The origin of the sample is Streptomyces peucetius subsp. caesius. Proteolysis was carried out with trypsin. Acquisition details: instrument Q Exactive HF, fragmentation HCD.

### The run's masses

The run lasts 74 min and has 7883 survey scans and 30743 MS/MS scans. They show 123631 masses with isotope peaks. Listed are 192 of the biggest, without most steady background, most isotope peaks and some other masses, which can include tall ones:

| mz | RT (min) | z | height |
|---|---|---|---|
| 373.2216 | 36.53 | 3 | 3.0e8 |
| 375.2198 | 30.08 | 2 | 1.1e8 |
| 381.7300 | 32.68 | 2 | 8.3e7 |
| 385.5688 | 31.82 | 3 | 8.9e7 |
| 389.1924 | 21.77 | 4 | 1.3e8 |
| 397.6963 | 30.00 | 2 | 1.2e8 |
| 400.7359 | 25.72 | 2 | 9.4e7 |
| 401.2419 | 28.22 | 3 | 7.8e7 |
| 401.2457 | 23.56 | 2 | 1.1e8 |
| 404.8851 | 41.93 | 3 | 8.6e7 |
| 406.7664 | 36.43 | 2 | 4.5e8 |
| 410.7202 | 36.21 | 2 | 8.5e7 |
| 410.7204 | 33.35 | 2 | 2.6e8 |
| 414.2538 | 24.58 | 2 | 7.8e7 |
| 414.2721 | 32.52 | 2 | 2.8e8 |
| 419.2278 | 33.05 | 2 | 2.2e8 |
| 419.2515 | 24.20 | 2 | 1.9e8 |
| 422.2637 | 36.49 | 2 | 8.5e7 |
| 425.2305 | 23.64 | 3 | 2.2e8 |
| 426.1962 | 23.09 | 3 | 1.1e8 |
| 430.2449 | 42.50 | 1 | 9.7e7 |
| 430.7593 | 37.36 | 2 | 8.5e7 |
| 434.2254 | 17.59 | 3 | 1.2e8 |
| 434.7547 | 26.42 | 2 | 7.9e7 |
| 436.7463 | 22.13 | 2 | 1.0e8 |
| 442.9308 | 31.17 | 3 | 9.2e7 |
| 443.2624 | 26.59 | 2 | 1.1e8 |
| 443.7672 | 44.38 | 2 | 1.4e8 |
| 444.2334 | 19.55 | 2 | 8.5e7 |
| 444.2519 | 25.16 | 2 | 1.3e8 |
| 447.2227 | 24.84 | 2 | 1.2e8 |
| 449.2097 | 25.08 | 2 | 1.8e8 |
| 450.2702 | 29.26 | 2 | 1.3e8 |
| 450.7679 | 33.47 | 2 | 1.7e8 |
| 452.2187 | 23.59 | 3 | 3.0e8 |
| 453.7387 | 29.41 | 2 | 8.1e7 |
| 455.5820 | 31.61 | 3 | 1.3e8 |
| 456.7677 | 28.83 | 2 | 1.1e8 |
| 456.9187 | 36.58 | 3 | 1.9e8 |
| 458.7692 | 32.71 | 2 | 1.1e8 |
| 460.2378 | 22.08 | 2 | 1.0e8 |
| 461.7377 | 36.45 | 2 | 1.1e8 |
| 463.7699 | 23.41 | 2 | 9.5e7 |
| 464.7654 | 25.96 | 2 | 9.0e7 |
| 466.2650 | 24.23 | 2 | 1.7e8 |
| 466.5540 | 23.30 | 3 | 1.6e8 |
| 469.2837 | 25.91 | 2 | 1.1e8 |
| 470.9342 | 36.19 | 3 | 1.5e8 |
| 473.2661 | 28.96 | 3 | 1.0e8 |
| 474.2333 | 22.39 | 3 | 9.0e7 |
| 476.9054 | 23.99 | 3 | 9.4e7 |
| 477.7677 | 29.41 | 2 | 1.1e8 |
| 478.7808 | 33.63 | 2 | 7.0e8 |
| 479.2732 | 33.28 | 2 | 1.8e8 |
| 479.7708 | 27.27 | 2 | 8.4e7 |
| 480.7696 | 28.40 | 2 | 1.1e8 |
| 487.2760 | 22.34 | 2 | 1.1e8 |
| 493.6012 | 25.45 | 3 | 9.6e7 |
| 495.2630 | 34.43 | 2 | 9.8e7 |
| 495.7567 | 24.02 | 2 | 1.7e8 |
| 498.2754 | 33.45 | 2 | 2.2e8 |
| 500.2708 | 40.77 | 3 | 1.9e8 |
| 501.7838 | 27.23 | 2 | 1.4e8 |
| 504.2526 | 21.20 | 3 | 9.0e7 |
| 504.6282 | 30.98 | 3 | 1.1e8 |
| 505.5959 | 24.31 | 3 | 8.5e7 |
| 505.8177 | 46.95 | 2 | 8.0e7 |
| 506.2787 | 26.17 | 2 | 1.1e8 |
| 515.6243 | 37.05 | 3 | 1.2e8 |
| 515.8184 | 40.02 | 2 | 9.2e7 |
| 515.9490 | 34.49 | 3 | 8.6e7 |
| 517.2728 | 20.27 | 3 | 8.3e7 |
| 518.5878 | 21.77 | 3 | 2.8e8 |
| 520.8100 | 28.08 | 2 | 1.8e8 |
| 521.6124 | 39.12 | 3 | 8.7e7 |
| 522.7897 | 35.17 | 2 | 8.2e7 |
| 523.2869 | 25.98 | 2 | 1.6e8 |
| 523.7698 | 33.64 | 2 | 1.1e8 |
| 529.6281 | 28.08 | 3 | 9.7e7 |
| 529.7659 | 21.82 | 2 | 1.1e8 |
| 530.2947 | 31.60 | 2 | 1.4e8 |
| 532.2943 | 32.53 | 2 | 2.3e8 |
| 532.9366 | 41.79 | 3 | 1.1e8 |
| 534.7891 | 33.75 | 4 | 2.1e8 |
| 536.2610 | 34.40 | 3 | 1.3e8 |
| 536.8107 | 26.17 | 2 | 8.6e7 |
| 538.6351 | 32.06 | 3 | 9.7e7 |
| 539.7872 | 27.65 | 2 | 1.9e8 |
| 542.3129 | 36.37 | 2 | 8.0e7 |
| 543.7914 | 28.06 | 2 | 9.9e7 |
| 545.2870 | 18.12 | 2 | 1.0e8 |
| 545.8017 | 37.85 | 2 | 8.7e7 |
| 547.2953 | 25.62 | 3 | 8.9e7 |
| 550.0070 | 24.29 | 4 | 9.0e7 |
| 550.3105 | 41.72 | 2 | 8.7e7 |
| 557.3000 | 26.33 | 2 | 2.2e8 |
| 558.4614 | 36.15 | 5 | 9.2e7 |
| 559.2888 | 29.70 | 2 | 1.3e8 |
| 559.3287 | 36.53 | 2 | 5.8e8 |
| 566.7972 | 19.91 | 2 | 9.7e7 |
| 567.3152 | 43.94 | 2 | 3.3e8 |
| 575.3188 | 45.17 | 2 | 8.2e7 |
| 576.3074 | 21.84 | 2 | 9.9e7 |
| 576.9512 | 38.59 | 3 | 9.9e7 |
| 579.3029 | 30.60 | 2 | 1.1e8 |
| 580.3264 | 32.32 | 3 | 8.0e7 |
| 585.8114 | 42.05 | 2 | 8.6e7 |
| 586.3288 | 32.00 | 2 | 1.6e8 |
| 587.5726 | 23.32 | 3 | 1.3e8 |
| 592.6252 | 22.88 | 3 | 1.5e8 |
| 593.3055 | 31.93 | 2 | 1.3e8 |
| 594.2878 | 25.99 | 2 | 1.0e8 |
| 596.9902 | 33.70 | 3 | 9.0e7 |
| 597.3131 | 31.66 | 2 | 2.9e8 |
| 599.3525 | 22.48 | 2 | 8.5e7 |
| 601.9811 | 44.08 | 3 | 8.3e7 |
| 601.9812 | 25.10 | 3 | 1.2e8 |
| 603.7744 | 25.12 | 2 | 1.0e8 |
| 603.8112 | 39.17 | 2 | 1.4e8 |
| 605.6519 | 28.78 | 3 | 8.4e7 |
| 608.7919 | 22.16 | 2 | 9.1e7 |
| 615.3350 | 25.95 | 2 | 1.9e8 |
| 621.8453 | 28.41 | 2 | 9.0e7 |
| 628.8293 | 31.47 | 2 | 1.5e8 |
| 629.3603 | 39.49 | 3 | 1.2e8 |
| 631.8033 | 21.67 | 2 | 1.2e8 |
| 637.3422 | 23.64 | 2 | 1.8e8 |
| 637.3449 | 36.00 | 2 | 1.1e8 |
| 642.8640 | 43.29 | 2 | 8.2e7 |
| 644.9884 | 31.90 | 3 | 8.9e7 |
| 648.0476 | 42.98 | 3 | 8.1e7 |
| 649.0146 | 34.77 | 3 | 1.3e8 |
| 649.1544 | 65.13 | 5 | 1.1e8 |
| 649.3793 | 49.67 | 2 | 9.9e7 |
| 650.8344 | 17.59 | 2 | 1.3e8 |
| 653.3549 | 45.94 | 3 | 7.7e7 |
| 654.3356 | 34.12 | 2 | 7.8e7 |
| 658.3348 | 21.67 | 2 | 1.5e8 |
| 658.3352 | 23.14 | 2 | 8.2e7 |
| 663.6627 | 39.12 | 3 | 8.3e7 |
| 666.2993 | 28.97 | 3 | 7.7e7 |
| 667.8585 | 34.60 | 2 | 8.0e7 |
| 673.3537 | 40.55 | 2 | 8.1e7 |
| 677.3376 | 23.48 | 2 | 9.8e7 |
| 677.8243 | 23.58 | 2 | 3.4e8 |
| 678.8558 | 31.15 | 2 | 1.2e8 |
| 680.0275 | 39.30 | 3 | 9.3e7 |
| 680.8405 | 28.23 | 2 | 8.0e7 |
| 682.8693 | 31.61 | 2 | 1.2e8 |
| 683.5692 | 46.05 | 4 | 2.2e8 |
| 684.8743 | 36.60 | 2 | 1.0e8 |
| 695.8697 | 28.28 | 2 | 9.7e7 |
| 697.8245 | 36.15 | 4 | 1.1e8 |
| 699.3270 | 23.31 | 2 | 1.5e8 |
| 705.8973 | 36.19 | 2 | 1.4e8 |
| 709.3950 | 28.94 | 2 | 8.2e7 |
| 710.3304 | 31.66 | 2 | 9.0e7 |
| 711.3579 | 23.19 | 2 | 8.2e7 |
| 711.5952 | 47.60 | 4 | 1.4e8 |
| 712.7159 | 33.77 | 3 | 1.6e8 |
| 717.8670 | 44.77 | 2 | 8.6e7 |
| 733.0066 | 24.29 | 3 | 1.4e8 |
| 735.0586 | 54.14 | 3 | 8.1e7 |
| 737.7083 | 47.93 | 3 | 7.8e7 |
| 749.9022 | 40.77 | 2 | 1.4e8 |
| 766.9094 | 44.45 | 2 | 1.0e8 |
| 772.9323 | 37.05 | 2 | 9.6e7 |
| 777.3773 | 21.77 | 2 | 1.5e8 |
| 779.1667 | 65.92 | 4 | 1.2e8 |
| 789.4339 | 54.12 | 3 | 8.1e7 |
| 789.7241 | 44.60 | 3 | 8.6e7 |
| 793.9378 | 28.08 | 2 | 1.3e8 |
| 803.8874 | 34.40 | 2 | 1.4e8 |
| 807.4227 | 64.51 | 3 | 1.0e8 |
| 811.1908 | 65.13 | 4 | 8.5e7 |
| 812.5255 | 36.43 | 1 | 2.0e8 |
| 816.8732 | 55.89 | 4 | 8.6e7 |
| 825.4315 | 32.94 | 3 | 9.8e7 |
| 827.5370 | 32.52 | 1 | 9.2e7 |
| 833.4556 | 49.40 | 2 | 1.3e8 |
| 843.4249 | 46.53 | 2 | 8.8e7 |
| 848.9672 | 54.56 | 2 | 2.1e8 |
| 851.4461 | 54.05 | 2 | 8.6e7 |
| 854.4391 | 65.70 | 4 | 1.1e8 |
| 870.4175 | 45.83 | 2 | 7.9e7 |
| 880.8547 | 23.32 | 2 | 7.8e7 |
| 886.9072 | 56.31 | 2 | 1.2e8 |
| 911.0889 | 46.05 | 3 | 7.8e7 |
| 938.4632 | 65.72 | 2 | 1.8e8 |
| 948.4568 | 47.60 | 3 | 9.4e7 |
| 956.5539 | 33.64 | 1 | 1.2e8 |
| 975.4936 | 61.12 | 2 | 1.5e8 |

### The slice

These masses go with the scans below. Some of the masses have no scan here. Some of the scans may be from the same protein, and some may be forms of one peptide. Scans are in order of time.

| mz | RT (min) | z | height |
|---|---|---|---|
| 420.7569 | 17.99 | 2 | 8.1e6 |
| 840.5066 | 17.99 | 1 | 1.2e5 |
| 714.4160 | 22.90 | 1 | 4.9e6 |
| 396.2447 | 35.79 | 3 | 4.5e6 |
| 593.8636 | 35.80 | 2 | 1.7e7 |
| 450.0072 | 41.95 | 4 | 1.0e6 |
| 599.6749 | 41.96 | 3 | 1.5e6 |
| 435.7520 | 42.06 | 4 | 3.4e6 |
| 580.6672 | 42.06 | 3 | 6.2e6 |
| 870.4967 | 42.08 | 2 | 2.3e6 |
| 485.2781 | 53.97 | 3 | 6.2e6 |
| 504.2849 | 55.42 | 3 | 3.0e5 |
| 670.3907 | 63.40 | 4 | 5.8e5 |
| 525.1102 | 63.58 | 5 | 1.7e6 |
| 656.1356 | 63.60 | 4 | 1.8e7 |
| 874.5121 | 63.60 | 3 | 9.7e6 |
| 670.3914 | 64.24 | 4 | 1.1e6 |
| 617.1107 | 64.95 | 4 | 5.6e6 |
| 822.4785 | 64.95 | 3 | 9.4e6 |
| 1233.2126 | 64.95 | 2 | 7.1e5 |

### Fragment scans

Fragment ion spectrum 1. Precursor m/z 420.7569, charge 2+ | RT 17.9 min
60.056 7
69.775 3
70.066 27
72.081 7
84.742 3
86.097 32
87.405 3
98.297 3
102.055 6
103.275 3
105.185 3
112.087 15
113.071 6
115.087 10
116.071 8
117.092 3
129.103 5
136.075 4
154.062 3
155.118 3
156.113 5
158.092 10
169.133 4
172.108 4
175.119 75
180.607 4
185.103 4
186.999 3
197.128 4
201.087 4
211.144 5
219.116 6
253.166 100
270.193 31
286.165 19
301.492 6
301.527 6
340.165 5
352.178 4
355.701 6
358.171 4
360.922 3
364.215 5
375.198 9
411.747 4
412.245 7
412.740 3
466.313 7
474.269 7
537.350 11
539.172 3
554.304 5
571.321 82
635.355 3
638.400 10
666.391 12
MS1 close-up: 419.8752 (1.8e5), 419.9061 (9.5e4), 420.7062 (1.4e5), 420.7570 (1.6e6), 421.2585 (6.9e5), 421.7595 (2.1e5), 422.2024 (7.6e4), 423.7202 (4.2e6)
Identified fragments: 175.12 -> y1 +R, 375.20 -> y3 +AE, 474.27 -> y4 +V, 571.32 -> y5 +P, 286.17 -> y5²⁺, 364.22 -> y6²⁺ +R, 270.19 -> b2 +LR, 466.31 -> b4 +PV, 537.35 -> b5 +A, 666.39 -> b6 +E, 158.09 -> y1-NH3, 358.17 -> y3-NH3, 554.30 -> y5-NH3, 355.70 -> y6-NH3²⁺, 253.17 -> b2-NH3, 638.40 -> a6, 411.75 -> parent-H2O²⁺, 412.25 -> parent-NH3²⁺, 169.13 -> int. PV-CO, 197.13 -> int. PV, 201.09 -> int. AE, 70.07 -> immonium P, 72.08 -> immonium V, 86.10 -> immonium L/I, 102.06 -> immonium E, 112.09 -> immonium R-NH3
Possible identities: {"LRPVAER": "99%"}
Source protein: Large ribosomal subunit protein bL17 (rplQ, A0ABY6IA28)

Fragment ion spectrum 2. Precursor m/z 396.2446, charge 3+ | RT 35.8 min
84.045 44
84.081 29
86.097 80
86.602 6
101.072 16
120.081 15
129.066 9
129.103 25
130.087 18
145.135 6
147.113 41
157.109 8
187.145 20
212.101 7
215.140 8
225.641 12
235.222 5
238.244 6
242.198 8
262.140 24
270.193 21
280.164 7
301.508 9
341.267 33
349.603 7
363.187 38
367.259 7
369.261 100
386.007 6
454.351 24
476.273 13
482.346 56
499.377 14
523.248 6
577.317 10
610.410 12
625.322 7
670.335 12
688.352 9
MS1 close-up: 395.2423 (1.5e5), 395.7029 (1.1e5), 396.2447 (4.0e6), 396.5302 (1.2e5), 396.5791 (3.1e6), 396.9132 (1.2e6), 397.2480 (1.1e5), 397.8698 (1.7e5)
Identified fragments: 147.11 -> y1 +K, 262.14 -> y2 +D, 363.19 -> y3 +T, 476.27 -> y4 +I, 577.32 -> y5 +T, 270.19 -> b2 +RL, 369.26 -> b3 +V, 482.35 -> b4 +L, 610.41 -> b5 +Q, 129.10 -> y1-H2O, 130.09 -> y1-NH3, 688.35 -> y6-NH3, 242.20 -> a2, 341.27 -> a3, 454.35 -> a4, 187.15 -> int. TI-CO, 215.14 -> int. TI, 84.05 -> immonium Q-NH3, 84.08 -> immonium K-NH3, 86.10 -> immonium L/I, 101.07 -> immonium Q
Possible identities: {"RLVLQTITDK": "99%"}
Source protein: Large ribosomal subunit protein bL17 (rplQ, A0ABY6IA28)

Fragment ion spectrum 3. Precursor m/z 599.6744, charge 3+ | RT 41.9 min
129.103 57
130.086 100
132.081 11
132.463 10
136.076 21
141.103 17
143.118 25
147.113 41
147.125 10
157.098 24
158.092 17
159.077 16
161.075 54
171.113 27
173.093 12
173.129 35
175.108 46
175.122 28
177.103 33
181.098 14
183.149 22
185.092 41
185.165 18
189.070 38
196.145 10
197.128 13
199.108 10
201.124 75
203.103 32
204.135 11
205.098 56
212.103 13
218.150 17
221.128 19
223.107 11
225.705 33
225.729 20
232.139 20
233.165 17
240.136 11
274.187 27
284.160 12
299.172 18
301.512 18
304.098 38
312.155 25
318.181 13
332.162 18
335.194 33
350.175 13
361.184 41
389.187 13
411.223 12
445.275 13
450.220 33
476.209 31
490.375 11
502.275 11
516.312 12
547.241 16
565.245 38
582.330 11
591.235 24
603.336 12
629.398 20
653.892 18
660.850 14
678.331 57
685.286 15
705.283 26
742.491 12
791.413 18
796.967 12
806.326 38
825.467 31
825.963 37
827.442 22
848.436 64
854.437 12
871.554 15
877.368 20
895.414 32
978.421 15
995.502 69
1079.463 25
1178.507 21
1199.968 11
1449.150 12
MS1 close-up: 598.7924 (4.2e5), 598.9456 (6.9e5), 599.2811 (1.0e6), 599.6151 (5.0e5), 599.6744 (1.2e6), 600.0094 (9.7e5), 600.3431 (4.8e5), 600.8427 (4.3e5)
Identified fragments: 147.11 -> y1 +K, 218.15 -> y2 +A, 445.28 -> y4 +NL, 516.31 -> y5 +A, 629.40 -> y6 +L, 742.49 -> y7 +L, 653.89 -> y11²⁺, 796.97 -> y15²⁺, 825.47 -> y16²⁺ +G, 205.10 -> b2 +FG, 825.96 -> b16²⁺, 129.10 -> y1-H2O, 130.09 -> y1-NH3, 201.12 -> y2-NH3, 177.10 -> a2, 299.17 -> int. LAN
Possible identities: {"FGGSAAHEK(cam)LLLANLAK": "35%", "FGGSAAH(cam)EKLLLANLAK": "25%", "FGGSAAHE(cam)KLLLANLAK": "5%", "another sequence or form": "35%"}
Positional isomers that this scan does not fully resolve.
Source protein: Large ribosomal subunit protein bL17 (rplQ, A0ABY6IA28), if the peptide is right

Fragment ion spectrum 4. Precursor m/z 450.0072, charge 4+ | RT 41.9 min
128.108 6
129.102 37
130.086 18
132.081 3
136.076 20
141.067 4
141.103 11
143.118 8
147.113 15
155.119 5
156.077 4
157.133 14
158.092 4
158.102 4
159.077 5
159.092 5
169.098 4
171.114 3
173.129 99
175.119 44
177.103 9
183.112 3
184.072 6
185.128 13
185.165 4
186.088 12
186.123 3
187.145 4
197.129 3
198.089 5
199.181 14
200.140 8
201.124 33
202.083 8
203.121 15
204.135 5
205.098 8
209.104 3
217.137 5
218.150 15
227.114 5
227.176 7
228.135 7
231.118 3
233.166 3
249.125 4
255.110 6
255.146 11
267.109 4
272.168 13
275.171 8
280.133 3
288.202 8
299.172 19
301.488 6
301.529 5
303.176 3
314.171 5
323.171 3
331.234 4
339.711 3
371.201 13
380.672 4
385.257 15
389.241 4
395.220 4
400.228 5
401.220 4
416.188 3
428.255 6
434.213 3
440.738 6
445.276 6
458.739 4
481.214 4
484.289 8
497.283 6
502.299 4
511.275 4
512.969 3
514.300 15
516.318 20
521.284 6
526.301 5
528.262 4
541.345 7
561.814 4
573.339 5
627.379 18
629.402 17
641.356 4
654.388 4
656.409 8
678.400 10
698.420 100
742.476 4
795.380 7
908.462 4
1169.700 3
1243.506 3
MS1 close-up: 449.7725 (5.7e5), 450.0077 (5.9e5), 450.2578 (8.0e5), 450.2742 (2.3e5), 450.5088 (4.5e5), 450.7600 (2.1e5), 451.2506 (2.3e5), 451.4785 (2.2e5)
Identified fragments: 147.11 -> y1 +K, 218.15 -> y2 +A, 331.23 -> y3 +L, 445.28 -> y4 +N, 516.32 -> y5 +A, 629.40 -> y6 +L, 742.48 -> y7 +L, 205.10 -> b1 +(cam)-F, 528.26 -> b10²⁺, 641.36 -> b12²⁺ +LL, 129.10 -> y1-H2O, 130.09 -> y1-NH3, 200.14 -> y2-H2O, 201.12 -> y2-NH3, 428.26 -> y4-NH3, 177.10 -> a1
Possible identities: {"(cam)-FGGSAAHEKLLLANLAK": "55%", "FGGSAAHEK(cam)LLLANLAK": "10%", "FGGSAAH(cam)EKLLLANLAK": "5%", "another sequence or form": "30%"}
Positional isomers that this scan does not fully resolve.
Source protein: Large ribosomal subunit protein bL17 (rplQ, A0ABY6IA28), if the peptide is right

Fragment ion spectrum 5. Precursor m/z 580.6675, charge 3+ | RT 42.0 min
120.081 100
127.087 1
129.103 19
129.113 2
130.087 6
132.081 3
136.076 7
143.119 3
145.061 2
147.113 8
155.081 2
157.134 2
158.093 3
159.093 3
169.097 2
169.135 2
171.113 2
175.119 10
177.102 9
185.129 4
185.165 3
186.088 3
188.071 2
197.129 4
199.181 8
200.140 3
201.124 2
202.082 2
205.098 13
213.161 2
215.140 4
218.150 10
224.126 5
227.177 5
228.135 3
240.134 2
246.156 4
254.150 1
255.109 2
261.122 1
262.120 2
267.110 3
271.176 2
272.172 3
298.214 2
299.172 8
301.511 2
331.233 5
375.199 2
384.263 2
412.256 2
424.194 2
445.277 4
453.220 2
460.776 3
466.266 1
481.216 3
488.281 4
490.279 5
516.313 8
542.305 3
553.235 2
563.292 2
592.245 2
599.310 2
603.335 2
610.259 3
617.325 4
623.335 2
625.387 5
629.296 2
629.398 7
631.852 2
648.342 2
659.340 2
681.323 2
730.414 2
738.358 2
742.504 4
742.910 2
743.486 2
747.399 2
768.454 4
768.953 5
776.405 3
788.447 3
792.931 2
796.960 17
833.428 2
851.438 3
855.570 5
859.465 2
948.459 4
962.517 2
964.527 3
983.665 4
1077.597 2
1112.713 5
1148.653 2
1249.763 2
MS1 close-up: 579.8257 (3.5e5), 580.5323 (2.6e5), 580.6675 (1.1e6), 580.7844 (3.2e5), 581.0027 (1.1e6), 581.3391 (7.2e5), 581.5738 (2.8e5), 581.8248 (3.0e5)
Identified fragments: 147.11 -> y1 +K, 218.15 -> y2 +A, 331.23 -> y3 +L, 445.28 -> y4 +N, 516.31 -> y5 +A, 629.40 -> y6 +L, 855.57 -> y8 +LL, 983.67 -> y9 +K, 1112.71 -> y10 +E, 1249.76 -> y11 +H, 625.39 -> y11²⁺, 768.45 -> y15²⁺, 796.96 -> y16²⁺ +G, 205.10 -> b2 +FG, 262.12 -> b3 +G, 129.10 -> y1-H2O, 130.09 -> y1-NH3, 200.14 -> y2-H2O, 201.12 -> y2-NH3, 177.10 -> a2, 145.06 -> int. GS, 157.13 -> int. LA-CO, 158.09 -> int. AN-CO, 185.13 -> int. LA, 186.09 -> int. AN, 199.18 -> int. LL-CO, 202.08 -> int. GGS, 227.18 -> int. LL, 228.14 -> int. NL, 267.11 -> int. HE, 298.21 -> int. LLA, 299.17 -> int. LAN, 412.26 -> int. LLAN, 120.08 -> immonium F, 768.95 -> y15²⁺ isotope
Possible identities: {"FGGSAAHEKLLLANLAK": "99%"}
Source protein: Large ribosomal subunit protein bL17 (rplQ, A0ABY6IA28)

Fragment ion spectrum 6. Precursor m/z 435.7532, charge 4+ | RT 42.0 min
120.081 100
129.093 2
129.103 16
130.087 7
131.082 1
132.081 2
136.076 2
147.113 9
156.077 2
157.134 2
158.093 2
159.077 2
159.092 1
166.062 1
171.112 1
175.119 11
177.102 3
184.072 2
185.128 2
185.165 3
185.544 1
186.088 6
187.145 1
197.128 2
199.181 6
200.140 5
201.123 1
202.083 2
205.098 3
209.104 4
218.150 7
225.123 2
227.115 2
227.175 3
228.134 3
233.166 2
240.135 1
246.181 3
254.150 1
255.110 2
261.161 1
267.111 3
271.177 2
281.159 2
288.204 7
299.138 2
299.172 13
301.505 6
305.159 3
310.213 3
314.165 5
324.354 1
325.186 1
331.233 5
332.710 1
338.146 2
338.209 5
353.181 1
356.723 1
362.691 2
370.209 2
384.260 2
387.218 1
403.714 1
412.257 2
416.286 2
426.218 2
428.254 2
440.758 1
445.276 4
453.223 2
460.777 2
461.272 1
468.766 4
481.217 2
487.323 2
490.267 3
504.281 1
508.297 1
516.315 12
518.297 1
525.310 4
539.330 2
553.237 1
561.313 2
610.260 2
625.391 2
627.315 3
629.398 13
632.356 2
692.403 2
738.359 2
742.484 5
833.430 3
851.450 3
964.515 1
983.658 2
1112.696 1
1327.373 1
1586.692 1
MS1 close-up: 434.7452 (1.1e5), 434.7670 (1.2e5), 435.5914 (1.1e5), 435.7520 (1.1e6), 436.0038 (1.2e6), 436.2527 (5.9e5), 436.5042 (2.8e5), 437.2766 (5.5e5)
Same neutral mass as scan 5, at another charge and at about the same time. Shared peaks include scan 5's y2, y3, y4, y5, y6, y9, y10 and y11²⁺.
Identified fragments: 147.11 -> y1 +K, 218.15 -> y2 +A, 331.23 -> y3 +L, 445.28 -> y4 +N, 516.32 -> y5 +A, 629.40 -> y6 +L, 742.48 -> y7 +L, 983.66 -> y9 +KL, 1112.70 -> y10 +E, 625.39 -> y11²⁺ +H, 205.10 -> b2 +FG, 129.10 -> y1-H2O, 130.09 -> y1-NH3, 200.14 -> y2-H2O, 201.12 -> y2-NH3, 428.25 -> y4-NH3, 177.10 -> a2, 131.08 -> int. SA-CO, 157.13 -> int. LA-CO, 158.09 -> int. AN-CO, 159.08 -> int. SA, 184.07 -> int. GGS-H2O, 185.13 -> int. LA, 186.09 -> int. AN, 199.18 -> int. LL-CO, 202.08 -> int. GGS, 209.10 -> int. AH, 227.18 -> int. LL, 228.13 -> int. NL, 267.11 -> int. HE, 299.17 -> int. LAN, 338.15 -> int. AHE, 370.21 -> int. ANLA, 412.26 -> int. LLAN, 120.08 -> immonium F
Possible identities: {"FGGSAAHEKLLLANLAK": "99%"}
Source protein: Large ribosomal subunit protein bL17 (rplQ, A0ABY6IA28)

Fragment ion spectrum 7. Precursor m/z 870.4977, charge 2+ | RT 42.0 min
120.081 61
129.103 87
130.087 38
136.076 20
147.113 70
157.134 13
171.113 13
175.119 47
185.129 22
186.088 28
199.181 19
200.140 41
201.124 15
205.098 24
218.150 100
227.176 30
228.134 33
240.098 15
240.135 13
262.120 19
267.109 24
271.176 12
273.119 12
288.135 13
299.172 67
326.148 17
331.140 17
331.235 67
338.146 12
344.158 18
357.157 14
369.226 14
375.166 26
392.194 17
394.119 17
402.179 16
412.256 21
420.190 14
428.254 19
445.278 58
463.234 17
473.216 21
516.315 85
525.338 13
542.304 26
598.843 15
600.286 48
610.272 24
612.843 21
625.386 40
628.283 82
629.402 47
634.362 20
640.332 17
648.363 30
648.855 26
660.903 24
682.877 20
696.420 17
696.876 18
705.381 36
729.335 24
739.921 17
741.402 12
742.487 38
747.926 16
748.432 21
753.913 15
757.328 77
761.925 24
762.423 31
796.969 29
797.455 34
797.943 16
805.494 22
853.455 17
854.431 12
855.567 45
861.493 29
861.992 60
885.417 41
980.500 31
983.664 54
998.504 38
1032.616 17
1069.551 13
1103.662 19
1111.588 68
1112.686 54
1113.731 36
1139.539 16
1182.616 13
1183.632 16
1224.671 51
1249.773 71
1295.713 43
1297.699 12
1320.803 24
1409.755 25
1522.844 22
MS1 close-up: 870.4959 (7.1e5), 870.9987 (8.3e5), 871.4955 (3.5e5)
Same neutral mass as scan 5, at another charge and at about the same time. Shared peaks include that scan's y4, y5, y6, y8, y9, y11, y11²⁺ and y16²⁺.
Identified fragments: 147.11 -> y1 +K, 218.15 -> y2 +A, 331.24 -> y3 +L, 445.28 -> y4 +N, 516.32 -> y5 +A, 629.40 -> y6 +L, 742.49 -> y7 +L, 855.57 -> y8 +L, 983.66 -> y9 +K, 1249.77 -> y11 +HE, 625.39 -> y11²⁺, 1320.80 -> y12 +A, 660.90 -> y12²⁺, 696.42 -> y13²⁺ +A, 796.97 -> y16²⁺ +GGS, 205.10 -> b2 +FG, 262.12 -> b3 +G, 420.19 -> b5 +SA, 628.28 -> b7 +AH, 757.33 -> b8 +E, 885.42 -> b9 +K, 998.50 -> b10 +L, 1111.59 -> b11 +L, 1224.67 -> b12 +L, 612.84 -> b12²⁺, 1295.71 -> b13 +A, 648.36 -> b13²⁺, 1409.76 -> b14 +N, 705.38 -> b14²⁺, 1522.84 -> b15 +L, 761.93 -> b15²⁺, 797.46 -> b16²⁺ +A, 129.10 -> y1-H2O, 130.09 -> y1-NH3, 200.14 -> y2-H2O, 201.12 -> y2-NH3, 428.25 -> y4-NH3, 331.14 -> b4-H2O, 402.18 -> b5-H2O, 473.22 -> b6-H2O, 610.27 -> b7-H2O, 980.50 -> b10-H2O, 696.88 -> b14-NH3²⁺, 392.19 -> a5, 600.29 -> a7, 729.34 -> a8, 861.49 -> parent-H2O²⁺, 861.99 -> parent-NH3²⁺, 157.13 -> int. LA-CO, 185.13 -> int. LA, 186.09 -> int. AN, 199.18 -> int. LL-CO, 227.18 -> int. LL, 228.13 -> int. NL, 267.11 -> int. HE, 273.12 -> int. GGSA, 299.17 -> int. LAN, 338.15 -> int. AHE, 412.26 -> int. LLAN, 120.08 -> immonium F, 762.42 -> b15²⁺ isotope
Possible identities: {"FGGSAAHEKLLLANLAK": "99%"}
Source protein: Large ribosomal subunit protein bL17 (rplQ, A0ABY6IA28)

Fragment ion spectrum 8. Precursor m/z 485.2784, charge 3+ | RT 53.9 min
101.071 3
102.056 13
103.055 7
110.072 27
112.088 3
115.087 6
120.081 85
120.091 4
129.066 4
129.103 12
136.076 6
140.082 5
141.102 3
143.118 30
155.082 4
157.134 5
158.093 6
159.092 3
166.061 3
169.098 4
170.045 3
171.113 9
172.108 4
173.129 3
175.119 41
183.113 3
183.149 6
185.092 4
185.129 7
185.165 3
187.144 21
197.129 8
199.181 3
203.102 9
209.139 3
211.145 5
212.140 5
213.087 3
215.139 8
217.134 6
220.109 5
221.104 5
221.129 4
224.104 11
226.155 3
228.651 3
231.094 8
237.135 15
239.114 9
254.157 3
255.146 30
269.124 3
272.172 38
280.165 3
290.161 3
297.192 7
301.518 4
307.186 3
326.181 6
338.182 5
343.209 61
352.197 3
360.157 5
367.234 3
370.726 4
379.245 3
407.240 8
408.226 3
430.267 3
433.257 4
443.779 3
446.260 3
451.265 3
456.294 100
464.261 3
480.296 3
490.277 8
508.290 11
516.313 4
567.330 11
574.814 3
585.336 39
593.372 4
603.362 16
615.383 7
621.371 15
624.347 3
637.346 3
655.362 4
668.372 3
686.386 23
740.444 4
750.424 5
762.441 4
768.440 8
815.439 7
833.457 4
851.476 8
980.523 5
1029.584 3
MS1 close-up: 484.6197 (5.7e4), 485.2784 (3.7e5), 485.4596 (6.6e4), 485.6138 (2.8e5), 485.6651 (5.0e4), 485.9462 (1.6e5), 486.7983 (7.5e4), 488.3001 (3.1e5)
Identified fragments: 175.12 -> y1 +R, 272.17 -> y2 +P, 343.21 -> y3 +A, 172.11 -> y3²⁺, 456.29 -> y4 +I, 228.65 -> y4²⁺, 585.34 -> y5 +E, 686.39 -> y6 +T, 833.46 -> y7 +F, 171.11 -> b2 +GI, 407.24 -> b4 +VH, 508.29 -> b5 +T, 621.37 -> b6 +L, 768.44 -> b7 +F, 158.09 -> y1-NH3, 255.15 -> y2-NH3, 326.18 -> y3-NH3, 567.33 -> y5-H2O, 668.37 -> y6-H2O, 815.44 -> y7-H2O, 408.23 -> y7-H2O²⁺, 1029.58 -> y9-H2O, 490.28 -> b5-H2O, 603.36 -> b6-H2O, 750.42 -> b7-H2O, 851.48 -> b8-H2O, 980.52 -> b9-H2O, 143.12 -> a2, 379.25 -> a4, 480.30 -> a5, 740.44 -> a7, 141.10 -> int. AP-CO, 157.13 -> int. IA-CO, 169.10 -> int. AP, 185.13 -> int. IA, 187.14 -> int. TL-CO, 197.13 -> int. TL-H2O, 209.14 -> int. VH-CO, 215.14 -> int. TL, 221.10 -> int. HT-H2O, 237.14 -> int. VH, 239.11 -> int. HT, 338.18 -> int. VHT, 352.20 -> int. HTL, 451.27 -> int. IVHT, 102.06 -> immonium E, 110.07 -> immonium H, 112.09 -> immonium R-NH3, 120.08 -> immonium F
Possible identities: {"GIVHTLFTEIAPR": "99%"}
Source protein: Large ribosomal subunit protein bL17 (rplQ, A0ABY6IA28)

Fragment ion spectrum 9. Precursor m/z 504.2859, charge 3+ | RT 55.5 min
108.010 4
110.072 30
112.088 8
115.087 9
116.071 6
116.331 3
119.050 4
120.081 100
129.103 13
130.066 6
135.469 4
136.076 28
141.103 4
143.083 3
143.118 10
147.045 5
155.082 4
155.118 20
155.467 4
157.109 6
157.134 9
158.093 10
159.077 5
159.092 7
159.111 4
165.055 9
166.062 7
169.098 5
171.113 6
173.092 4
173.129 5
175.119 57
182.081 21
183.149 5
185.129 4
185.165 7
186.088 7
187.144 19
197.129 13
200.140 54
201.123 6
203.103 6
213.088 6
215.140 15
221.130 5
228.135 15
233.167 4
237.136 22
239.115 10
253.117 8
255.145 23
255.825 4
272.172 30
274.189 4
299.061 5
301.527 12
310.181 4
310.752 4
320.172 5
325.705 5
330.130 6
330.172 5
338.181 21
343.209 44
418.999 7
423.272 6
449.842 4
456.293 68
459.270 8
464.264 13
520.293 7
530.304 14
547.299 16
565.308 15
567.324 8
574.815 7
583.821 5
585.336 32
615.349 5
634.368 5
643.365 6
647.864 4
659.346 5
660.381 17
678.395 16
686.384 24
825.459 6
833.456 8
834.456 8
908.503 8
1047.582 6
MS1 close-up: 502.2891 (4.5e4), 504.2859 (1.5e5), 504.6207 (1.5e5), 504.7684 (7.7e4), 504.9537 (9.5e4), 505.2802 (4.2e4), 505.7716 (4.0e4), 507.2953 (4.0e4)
Against scan 8, the neutral mass is about 57.02 Da heavier. The peaks in common include that scan's y1, y2, y3, y4, y5, y6 and y7. Shifted by that mass: that scan's b2 to 228.14, b4 to 464.26, b5 to 565.31, b6 to 678.40, b7 to 825.46.
Identified fragments: 175.12 -> y1 +R, 272.17 -> y2 +P, 343.21 -> y3 +A, 456.29 -> y4 +I, 585.34 -> y5 +E, 686.38 -> y6 +T, 833.46 -> y7 +F, 1047.58 -> y9 +TL, 228.14 -> b2 +(cam)-GI, 464.26 -> b4 +VH, 565.31 -> b5 +T, 678.40 -> b6 +L, 825.46 -> b7 +F, 157.11 -> y1-H2O, 158.09 -> y1-NH3, 255.15 -> y2-NH3, 567.32 -> y5-H2O, 583.82 -> y10-H2O²⁺, 547.30 -> b5-H2O, 660.38 -> b6-H2O, 908.50 -> b8-H2O, 200.14 -> a2, 141.10 -> int. AP-CO, 157.13 -> int. IA-CO, 169.10 -> int. AP, 185.13 -> int. IA, 187.14 -> int. TL-CO, 197.13 -> int. TL-H2O, 215.14 -> int. TL, 237.14 -> int. VH, 239.12 -> int. HT, 320.17 -> int. VHT-H2O, 338.18 -> int. VHT, 110.07 -> immonium H, 112.09 -> immonium R-NH3, 120.08 -> immonium F, 834.46 -> y7 isotope
Possible identities: {"(cam)-GIVHTLFTEIAPR": "70%", "another sequence or form": "30%"}
Source protein: Large ribosomal subunit protein bL17 (rplQ, A0ABY6IA28), if the peptide is right

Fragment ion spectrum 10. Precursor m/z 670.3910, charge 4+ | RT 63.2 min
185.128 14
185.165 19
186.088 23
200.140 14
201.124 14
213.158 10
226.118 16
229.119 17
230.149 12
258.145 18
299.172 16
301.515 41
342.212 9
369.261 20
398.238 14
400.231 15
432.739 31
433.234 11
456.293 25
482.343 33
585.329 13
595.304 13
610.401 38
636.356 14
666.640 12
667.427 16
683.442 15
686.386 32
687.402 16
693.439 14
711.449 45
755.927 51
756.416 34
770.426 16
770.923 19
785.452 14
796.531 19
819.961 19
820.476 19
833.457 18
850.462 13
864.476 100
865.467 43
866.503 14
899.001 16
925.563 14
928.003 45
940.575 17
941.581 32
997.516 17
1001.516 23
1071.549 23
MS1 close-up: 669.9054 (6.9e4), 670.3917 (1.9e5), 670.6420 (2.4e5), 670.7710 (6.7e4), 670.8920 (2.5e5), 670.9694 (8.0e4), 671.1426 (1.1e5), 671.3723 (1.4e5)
Relative to scan 8, this peptide measures about 1224.72 Da heavier. Shared peaks include scan 8's y4, y5, y6 and y7.
Identified fragments: 456.29 -> y4, 585.33 -> y5 +E, 686.39 -> y6 +T, 833.46 -> y7 +F, 755.93 -> y13²⁺, 819.96 -> y14²⁺ +K, 928.00 -> y16²⁺ +TD, 369.26 -> b3 +RLV, 482.34 -> b4 +L, 610.40 -> b5 +Q, 711.45 -> b6 +T, 693.44 -> b6-H2O
Possible identities: {"RLVLQTITDKGIVH(cam)TLFTEIAPR": "55%", "RLVLQTITDK(cam)GIVHTLFTEIAPR": "10%", "another sequence or form": "35%"}
Positional isomers that this scan does not fully resolve.
Source protein: Large ribosomal subunit protein bL17 (rplQ, A0ABY6IA28), if the peptide is right

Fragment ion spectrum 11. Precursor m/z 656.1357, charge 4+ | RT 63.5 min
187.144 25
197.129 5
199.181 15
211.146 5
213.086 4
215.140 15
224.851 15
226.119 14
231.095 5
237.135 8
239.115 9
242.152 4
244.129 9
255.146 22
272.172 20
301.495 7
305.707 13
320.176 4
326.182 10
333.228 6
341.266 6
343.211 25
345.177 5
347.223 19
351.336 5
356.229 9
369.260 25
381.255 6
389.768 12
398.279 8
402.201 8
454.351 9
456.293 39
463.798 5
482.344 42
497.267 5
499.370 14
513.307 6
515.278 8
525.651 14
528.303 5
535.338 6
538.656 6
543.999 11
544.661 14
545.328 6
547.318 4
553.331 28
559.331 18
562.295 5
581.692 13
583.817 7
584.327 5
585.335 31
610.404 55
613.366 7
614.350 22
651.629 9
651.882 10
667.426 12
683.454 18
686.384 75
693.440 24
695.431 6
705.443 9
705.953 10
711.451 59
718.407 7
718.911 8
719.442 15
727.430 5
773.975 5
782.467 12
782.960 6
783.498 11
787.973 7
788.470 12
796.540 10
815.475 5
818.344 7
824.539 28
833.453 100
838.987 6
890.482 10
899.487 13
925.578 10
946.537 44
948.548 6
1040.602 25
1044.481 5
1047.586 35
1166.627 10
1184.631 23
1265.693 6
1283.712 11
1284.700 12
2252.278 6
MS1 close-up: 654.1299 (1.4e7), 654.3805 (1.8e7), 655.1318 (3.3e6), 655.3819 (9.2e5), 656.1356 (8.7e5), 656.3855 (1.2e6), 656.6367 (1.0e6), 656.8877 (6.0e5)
Relative to scan 8, the neutral mass is about 1167.70 Da heavier. Shared peaks include that scan's y2, y3, y4, y5, y6 and y7.
Identified fragments: 272.17 -> y2 +PR, 343.21 -> y3 +A, 456.29 -> y4 +I, 585.34 -> y5 +E, 686.38 -> y6 +T, 833.45 -> y7 +F, 946.54 -> y8 +L, 1047.59 -> y9 +T, 1184.63 -> y10 +H, 1283.71 -> y11 +V, 899.49 -> y16²⁺, 369.26 -> b3 +RLV, 482.34 -> b4 +L, 610.40 -> b5 +Q, 305.71 -> b5²⁺, 711.45 -> b6 +T, 356.23 -> b6²⁺, 824.54 -> b7 +I, 925.58 -> b8 +T, 1040.60 -> b9 +D, 613.37 -> b11²⁺ +KG, 719.44 -> b13²⁺ +IV, 787.97 -> b14²⁺ +H, 525.65 -> b14³⁺, 559.33 -> b15³⁺ +T, 255.15 -> y2-NH3, 326.18 -> y3-NH3, 1166.63 -> y10-H2O, 583.82 -> y10-H2O²⁺, 1265.69 -> y11-H2O, 718.41 -> y13-H2O²⁺, 890.48 -> y16-H2O²⁺, 693.44 -> b6-H2O, 347.22 -> b6-H2O²⁺, 341.27 -> a3, 454.35 -> a4, 683.45 -> a6, 796.54 -> a7, 651.63 -> parent-H2O⁴⁺, 651.88 -> parent-NH3⁴⁺, 187.14 -> int. TI-CO, 197.13 -> int. TI-H2O, 213.09 -> int. TE-H2O, 215.14 -> int. TI, 231.10 -> int. TE, 237.14 -> int. VH, 239.12 -> int. HT, 244.13 -> int. DK, 345.18 -> int. TDK, 398.28 -> int. KGIV, 402.20 -> int. TDKG, 718.91 -> y13-H2O²⁺ isotope, 788.47 -> b14²⁺ isotope
Possible identities: {"RLVLQTITDKGIVHTLFTEIAPR": "99%"}
Source protein: Large ribosomal subunit protein bL17 (rplQ, A0ABY6IA28)

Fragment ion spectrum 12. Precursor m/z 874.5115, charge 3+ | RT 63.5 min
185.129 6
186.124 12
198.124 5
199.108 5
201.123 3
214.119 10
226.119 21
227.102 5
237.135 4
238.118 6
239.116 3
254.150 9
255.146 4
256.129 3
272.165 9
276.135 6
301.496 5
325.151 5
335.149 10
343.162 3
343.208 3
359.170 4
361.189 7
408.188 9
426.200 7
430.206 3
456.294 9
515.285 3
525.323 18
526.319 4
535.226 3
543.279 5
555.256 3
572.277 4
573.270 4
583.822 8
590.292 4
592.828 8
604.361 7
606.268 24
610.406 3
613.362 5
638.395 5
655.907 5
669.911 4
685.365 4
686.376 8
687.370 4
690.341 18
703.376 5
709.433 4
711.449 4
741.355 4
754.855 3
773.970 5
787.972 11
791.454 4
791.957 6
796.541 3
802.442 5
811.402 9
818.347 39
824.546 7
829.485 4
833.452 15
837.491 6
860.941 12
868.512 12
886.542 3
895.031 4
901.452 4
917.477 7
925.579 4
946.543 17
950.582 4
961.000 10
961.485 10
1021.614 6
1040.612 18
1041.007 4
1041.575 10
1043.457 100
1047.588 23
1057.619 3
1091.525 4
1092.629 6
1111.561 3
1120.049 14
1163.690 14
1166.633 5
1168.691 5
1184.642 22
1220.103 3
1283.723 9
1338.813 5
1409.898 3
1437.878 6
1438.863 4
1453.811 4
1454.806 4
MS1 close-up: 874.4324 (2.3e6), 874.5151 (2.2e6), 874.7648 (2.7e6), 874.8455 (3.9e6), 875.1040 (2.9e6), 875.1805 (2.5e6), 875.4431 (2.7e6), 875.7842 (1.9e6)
Same neutral mass as scan 11, in a different charge state and at about the same time. Recurring here: that scan's y3, y4, y6, y7, y8, y9, y10 and y11.
Identified fragments: 343.21 -> y3 +APR, 456.29 -> y4 +I, 686.38 -> y6 +TE, 833.45 -> y7 +F, 946.54 -> y8 +L, 1047.59 -> y9 +T, 1184.64 -> y10 +H, 592.83 -> y10²⁺, 1283.72 -> y11 +V, 1453.81 -> y13 +GI, 791.45 -> y14²⁺ +K, 610.41 -> b5, 711.45 -> b6 +T, 824.55 -> b7 +I, 925.58 -> b8 +T, 1040.61 -> b9 +D, 1168.69 -> b10 +K, 613.36 -> b11²⁺ +G, 1338.81 -> b12 +I, 669.91 -> b12²⁺, 1437.88 -> b13 +V, 787.97 -> b14²⁺ +H, 895.03 -> b16²⁺ +TL, 255.15 -> y2-NH3, 515.29 -> y9-H2O²⁺, 1166.63 -> y10-H2O, 583.82 -> y10-H2O²⁺, 604.36 -> b11-H2O²⁺, 829.49 -> b15-H2O²⁺, 886.54 -> b16-NH3²⁺, 796.54 -> a7, 868.51 -> parent-H2O³⁺, 791.96 -> y14²⁺ isotope, 1454.81 -> y13 isotope
Possible identities: {"RLVLQTITDKGIVHTLFTEIAPR": "99%"}
Source protein: Large ribosomal subunit protein bL17 (rplQ, A0ABY6IA28)

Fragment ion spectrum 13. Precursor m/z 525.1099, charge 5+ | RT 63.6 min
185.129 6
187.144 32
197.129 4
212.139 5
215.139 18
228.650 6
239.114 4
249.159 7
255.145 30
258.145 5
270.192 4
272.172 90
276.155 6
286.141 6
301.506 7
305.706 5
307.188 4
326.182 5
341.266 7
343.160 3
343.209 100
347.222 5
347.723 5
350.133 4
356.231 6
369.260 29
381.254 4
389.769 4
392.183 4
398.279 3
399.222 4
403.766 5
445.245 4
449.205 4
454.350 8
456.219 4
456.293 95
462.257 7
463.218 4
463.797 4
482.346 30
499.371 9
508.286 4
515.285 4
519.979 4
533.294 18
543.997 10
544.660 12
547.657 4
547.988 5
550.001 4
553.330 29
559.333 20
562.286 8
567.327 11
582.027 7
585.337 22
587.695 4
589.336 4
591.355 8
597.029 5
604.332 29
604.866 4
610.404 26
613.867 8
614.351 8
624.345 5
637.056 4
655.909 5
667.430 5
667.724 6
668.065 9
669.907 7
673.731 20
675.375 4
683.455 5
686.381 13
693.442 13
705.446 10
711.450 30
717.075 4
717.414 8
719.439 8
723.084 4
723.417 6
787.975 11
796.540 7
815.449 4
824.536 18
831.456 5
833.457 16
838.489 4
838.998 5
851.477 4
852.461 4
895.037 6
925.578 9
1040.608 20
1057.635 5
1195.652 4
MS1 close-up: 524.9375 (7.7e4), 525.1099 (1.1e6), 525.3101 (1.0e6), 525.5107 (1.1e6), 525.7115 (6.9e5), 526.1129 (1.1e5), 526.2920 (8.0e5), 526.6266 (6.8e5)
Same neutral mass as scan 12, in a different charge state and at about the same time. Recurring here: that scan's b9, b12²⁺, b14²⁺, b16²⁺, y3, y4, y6 and y7.
Identified fragments: 272.17 -> y2 +PR, 343.21 -> y3 +A, 456.29 -> y4 +I, 228.65 -> y4²⁺, 585.34 -> y5 +E, 686.38 -> y6 +T, 833.46 -> y7 +F, 270.19 -> b2 +RL, 369.26 -> b3 +V, 482.35 -> b4 +L, 610.40 -> b5 +Q, 305.71 -> b5²⁺, 711.45 -> b6 +T, 356.23 -> b6²⁺, 824.54 -> b7 +I, 925.58 -> b8 +T, 1040.61 -> b9 +D, 669.91 -> b12²⁺ +KGI, 719.44 -> b13²⁺ +V, 787.98 -> b14²⁺ +H, 838.49 -> b15²⁺ +T, 559.33 -> b15³⁺, 895.04 -> b16²⁺ +L, 597.03 -> b16³⁺, 255.15 -> y2-NH3, 326.18 -> y3-NH3, 567.33 -> y5-H2O, 815.45 -> y7-H2O, 515.29 -> y9-H2O²⁺, 693.44 -> b6-H2O, 347.22 -> b6-H2O²⁺, 403.77 -> b7-H2O²⁺, 341.27 -> a3, 454.35 -> a4, 683.46 -> a6, 796.54 -> a7, 185.13 -> int. IA, 187.14 -> int. TI-CO, 197.13 -> int. TI-H2O, 215.14 -> int. TI, 239.11 -> int. HT, 398.28 -> int. KGIV, 839.00 -> b15²⁺ isotope
Possible identities: {"RLVLQTITDKGIVHTLFTEIAPR": "99%"}
Source protein: Large ribosomal subunit protein bL17 (rplQ, A0ABY6IA28)

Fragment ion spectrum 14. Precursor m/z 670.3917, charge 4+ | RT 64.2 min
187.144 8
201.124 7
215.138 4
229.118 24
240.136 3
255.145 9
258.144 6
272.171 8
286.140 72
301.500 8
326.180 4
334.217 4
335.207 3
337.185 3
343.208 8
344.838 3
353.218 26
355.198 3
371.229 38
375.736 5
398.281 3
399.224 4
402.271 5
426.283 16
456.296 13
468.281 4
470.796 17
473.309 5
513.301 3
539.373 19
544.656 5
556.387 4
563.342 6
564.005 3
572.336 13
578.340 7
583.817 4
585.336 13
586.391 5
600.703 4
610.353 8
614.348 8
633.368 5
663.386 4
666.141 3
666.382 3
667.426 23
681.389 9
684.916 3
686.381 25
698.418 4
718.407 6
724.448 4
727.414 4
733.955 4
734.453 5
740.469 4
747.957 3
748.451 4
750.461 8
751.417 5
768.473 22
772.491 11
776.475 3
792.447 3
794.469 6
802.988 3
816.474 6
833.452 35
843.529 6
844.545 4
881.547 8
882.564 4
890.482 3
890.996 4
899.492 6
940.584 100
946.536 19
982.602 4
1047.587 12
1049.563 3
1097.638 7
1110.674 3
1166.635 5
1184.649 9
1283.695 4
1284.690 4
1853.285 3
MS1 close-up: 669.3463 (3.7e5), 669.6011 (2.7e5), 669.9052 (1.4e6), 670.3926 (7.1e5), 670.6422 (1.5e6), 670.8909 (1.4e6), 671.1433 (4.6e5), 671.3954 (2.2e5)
Relative to scan 11, this peptide measures about 57.02 Da heavier. The peaks in common include scan 11's y5, y6, y7, y8, y9, y10, y11 and y16²⁺. Moved by the same mass, divided by the ion's charge: that scan's b3 to 426.28, b4 to 539.37, b5 to 667.43, b5²⁺ to 334.22, b6 to 768.47.
Identified fragments: 272.17 -> y2 +PR, 343.21 -> y3 +A, 456.30 -> y4 +I, 585.34 -> y5 +E, 686.38 -> y6 +T, 833.45 -> y7 +F, 946.54 -> y8 +L, 1047.59 -> y9 +T, 1184.65 -> y10 +H, 1283.70 -> y11 +V, 727.41 -> y13²⁺ +GI, 899.49 -> y16²⁺ +TDK, 426.28 -> b3 +(cam)-RLV, 539.37 -> b4 +L, 667.43 -> b5 +Q, 334.22 -> b5²⁺, 768.47 -> b6 +T, 881.55 -> b7 +I, 982.60 -> b8 +T, 1097.64 -> b9 +D, 698.42 -> b12²⁺ +KGI, 747.96 -> b13²⁺ +V, 816.47 -> b14²⁺ +H, 544.66 -> b14³⁺, 578.34 -> b15³⁺ +T, 255.15 -> y2-NH3, 326.18 -> y3-NH3, 1166.64 -> y10-H2O, 583.82 -> y10-H2O²⁺, 718.41 -> y13-H2O²⁺, 890.48 -> y16-H2O²⁺, 891.00 -> y16-NH3²⁺, 750.46 -> b6-H2O, 375.74 -> b6-H2O²⁺, 633.37 -> b11-NH3²⁺, 398.28 -> a3, 666.14 -> parent-NH3⁴⁺, 187.14 -> int. TI-CO, 215.14 -> int. TI, 1284.69 -> y11 isotope
Possible identities: {"(cam)-RLVLQTITDKGIVHTLFTEIAPR": "60%", "another sequence or form": "40%"}
Source protein: Large ribosomal subunit protein bL17 (rplQ, A0ABY6IA28), if the peptide is right

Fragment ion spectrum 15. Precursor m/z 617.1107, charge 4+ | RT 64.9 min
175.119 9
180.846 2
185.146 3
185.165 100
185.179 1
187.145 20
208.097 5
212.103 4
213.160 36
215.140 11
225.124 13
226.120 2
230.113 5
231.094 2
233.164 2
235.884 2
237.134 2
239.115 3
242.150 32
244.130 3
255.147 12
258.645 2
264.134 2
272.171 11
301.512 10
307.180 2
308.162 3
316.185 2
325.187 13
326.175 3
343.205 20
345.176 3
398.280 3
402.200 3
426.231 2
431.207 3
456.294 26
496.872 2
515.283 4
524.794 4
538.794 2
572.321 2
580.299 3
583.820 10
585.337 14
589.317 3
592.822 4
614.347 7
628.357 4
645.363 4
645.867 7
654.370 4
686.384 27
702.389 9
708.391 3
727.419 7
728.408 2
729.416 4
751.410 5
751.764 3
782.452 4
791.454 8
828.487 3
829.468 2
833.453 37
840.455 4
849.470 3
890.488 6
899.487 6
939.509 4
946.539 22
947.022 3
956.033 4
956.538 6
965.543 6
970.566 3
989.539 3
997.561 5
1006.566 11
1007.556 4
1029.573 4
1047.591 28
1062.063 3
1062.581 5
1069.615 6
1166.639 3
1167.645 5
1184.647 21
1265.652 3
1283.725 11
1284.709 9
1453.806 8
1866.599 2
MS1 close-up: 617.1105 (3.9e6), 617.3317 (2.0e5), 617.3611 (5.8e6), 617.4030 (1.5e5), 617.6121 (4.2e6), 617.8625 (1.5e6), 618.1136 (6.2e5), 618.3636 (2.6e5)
Relative to scan 12, the neutral mass is about 156.10 Da lighter. Shared peaks include scan 12's y7, y8, y9, y10, y10²⁺, y11, y13 and y14²⁺.
Identified fragments: 175.12 -> y1 +R, 272.17 -> y2 +P, 343.21 -> y3 +A, 456.29 -> y4 +I, 585.34 -> y5 +E, 686.38 -> y6 +T, 833.45 -> y7 +F, 946.54 -> y8 +L, 1047.59 -> y9 +T, 1184.65 -> y10 +H, 592.82 -> y10²⁺, 1283.73 -> y11 +V, 1453.81 -> y13 +GI, 727.42 -> y13²⁺, 791.45 -> y14²⁺ +K, 899.49 -> y16²⁺ +TD, 956.03 -> y17²⁺ +I, 1006.57 -> y18²⁺ +T, 751.76 -> y20³⁺ +LQ, 213.16 -> b2 +LV, 1069.62 -> b10, 255.15 -> y2-NH3, 1029.57 -> y9-H2O, 515.28 -> y9-H2O²⁺, 1166.64 -> y10-H2O, 583.82 -> y10-H2O²⁺, 782.45 -> y14-H2O²⁺, 840.46 -> y15-NH3²⁺, 890.49 -> y16-H2O²⁺, 947.02 -> y17-H2O²⁺, 997.56 -> y18-H2O²⁺, 1062.06 -> y19-NH3²⁺, 1167.65 -> y21-H2O²⁺, 185.17 -> a2, 187.15 -> int. TI-CO, 212.10 -> int. QT-H2O, 215.14 -> int. TI, 230.11 -> int. QT, 237.13 -> int. VH, 239.12 -> int. HT, 242.15 -> int. LQ, 244.13 -> int. DK, 316.19 -> int. TIT, 345.18 -> int. TDK, 398.28 -> int. KGIV, 402.20 -> int. TDKG, 956.54 -> y17²⁺ isotope
Possible identities: {"LVLQTITDKGIVHTLFTEIAPR": "99%"}
Source protein: Large ribosomal subunit protein bL17 (rplQ, A0ABY6IA28)

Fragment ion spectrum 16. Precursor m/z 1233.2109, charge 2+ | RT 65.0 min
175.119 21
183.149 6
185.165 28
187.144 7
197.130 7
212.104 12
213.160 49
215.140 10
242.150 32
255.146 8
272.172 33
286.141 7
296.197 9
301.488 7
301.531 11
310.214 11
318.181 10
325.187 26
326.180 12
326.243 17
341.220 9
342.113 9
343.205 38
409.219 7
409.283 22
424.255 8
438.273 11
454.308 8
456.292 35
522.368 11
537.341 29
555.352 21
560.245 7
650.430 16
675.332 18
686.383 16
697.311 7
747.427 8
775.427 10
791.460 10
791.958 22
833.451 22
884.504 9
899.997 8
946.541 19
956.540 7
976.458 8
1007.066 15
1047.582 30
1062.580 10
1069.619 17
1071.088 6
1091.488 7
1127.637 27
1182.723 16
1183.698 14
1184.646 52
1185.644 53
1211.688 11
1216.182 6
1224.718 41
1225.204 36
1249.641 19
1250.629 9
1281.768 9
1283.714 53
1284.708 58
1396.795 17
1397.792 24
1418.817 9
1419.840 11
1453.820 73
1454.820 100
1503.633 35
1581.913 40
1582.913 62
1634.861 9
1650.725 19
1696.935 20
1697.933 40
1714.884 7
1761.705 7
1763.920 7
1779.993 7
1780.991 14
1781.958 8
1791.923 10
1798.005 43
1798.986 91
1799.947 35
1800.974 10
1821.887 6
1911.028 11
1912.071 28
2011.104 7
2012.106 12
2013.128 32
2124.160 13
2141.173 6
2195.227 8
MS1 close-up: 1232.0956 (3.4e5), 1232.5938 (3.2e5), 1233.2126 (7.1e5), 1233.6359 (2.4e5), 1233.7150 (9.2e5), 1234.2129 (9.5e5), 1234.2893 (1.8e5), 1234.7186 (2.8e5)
Same neutral mass as scan 15, in a different charge state and at about the same time. Shared peaks include scan 15's y6, y7, y8, y9, y10, y11, y13 and y14²⁺.
Identified fragments: 175.12 -> y1 +R, 272.17 -> y2 +P, 343.21 -> y3 +A, 456.29 -> y4 +I, 686.38 -> y6 +TE, 833.45 -> y7 +F, 946.54 -> y8 +L, 1047.58 -> y9 +T, 1184.65 -> y10 +H, 1283.71 -> y11 +V, 1396.80 -> y12 +I, 1453.82 -> y13 +G, 1581.91 -> y14 +K, 791.46 -> y14²⁺, 1696.94 -> y15 +D, 1798.01 -> y16 +T, 2012.11 -> y18 +TI, 213.16 -> b2 +LV, 326.24 -> b3 +L, 454.31 -> b4 +Q, 555.35 -> b5 +T, 884.50 -> b8 +ITD, 1069.62 -> b10 +KG, 1182.72 -> b11 +I, 1281.77 -> b12 +V, 1418.82 -> b13 +H, 255.15 -> y2-NH3, 326.18 -> y3-NH3, 1779.99 -> y16-H2O, 1780.99 -> y16-NH3, 537.34 -> b5-H2O, 650.43 -> b6-H2O, 185.17 -> a2, 1224.72 -> parent-NH3²⁺, 187.14 -> int. TI-CO, 197.13 -> int. TI-H2O, 215.14 -> int. TI, 242.15 -> int. LQ, 341.22 -> int. VLQ, 1185.64 -> y10 isotope, 1284.71 -> y11 isotope, 1397.79 -> y12 isotope, 1454.82 -> y13 isotope, 1582.91 -> y14 isotope, 1697.93 -> y15 isotope
Possible identities: {"LVLQTITDKGIVHTLFTEIAPR": "99%"}
Source protein: Large ribosomal subunit protein bL17 (rplQ, A0ABY6IA28)

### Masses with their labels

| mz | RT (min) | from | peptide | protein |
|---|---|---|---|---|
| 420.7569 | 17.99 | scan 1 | LRPVAER | rplQ |
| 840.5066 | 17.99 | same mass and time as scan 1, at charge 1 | LRPVAER | rplQ |
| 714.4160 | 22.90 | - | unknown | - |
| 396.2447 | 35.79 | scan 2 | RLVLQTITDK | rplQ |
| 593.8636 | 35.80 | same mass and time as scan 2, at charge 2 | RLVLQTITDK | rplQ |
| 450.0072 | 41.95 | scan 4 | (cam)-FGGSAAHEKLLLANLAK (uncertain) | rplQ, if the peptide is right |
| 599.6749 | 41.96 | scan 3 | FGGSAAHEK(cam)LLLANLAK (only a guess) | rplQ, if the peptide is right |
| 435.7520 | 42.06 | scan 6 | FGGSAAHEKLLLANLAK | rplQ |
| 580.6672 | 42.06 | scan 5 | FGGSAAHEKLLLANLAK | rplQ |
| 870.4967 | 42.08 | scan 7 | FGGSAAHEKLLLANLAK | rplQ |
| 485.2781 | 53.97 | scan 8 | GIVHTLFTEIAPR | rplQ |
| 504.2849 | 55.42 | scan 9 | (cam)-GIVHTLFTEIAPR (uncertain) | rplQ, if the peptide is right |
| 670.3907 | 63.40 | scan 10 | RLVLQTITDKGIVH(cam)TLFTEIAPR (uncertain) | rplQ, if the peptide is right |
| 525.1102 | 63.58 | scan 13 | RLVLQTITDKGIVHTLFTEIAPR | rplQ |
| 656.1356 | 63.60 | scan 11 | RLVLQTITDKGIVHTLFTEIAPR | rplQ |
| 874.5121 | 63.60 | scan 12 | RLVLQTITDKGIVHTLFTEIAPR | rplQ |
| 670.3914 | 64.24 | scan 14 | (cam)-RLVLQTITDKGIVHTLFTEIAPR (uncertain) | rplQ, if the peptide is right |
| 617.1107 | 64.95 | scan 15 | LVLQTITDKGIVHTLFTEIAPR | rplQ |
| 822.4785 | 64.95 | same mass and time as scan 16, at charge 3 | LVLQTITDKGIVHTLFTEIAPR | rplQ |
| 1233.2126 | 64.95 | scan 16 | LVLQTITDKGIVHTLFTEIAPR | rplQ |

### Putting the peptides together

- Scans 1, 2, 5, 6, 7, 8, 11, 12, 13, 15 and 16: 6 peptides of Large ribosomal subunit protein bL17 (rplQ, A0ABY6IA28). These scans cover residues 10-26, 44-50 and 64-86 of its 174 residues. Scans 3, 4, 9, 10 and 14 may belong here too.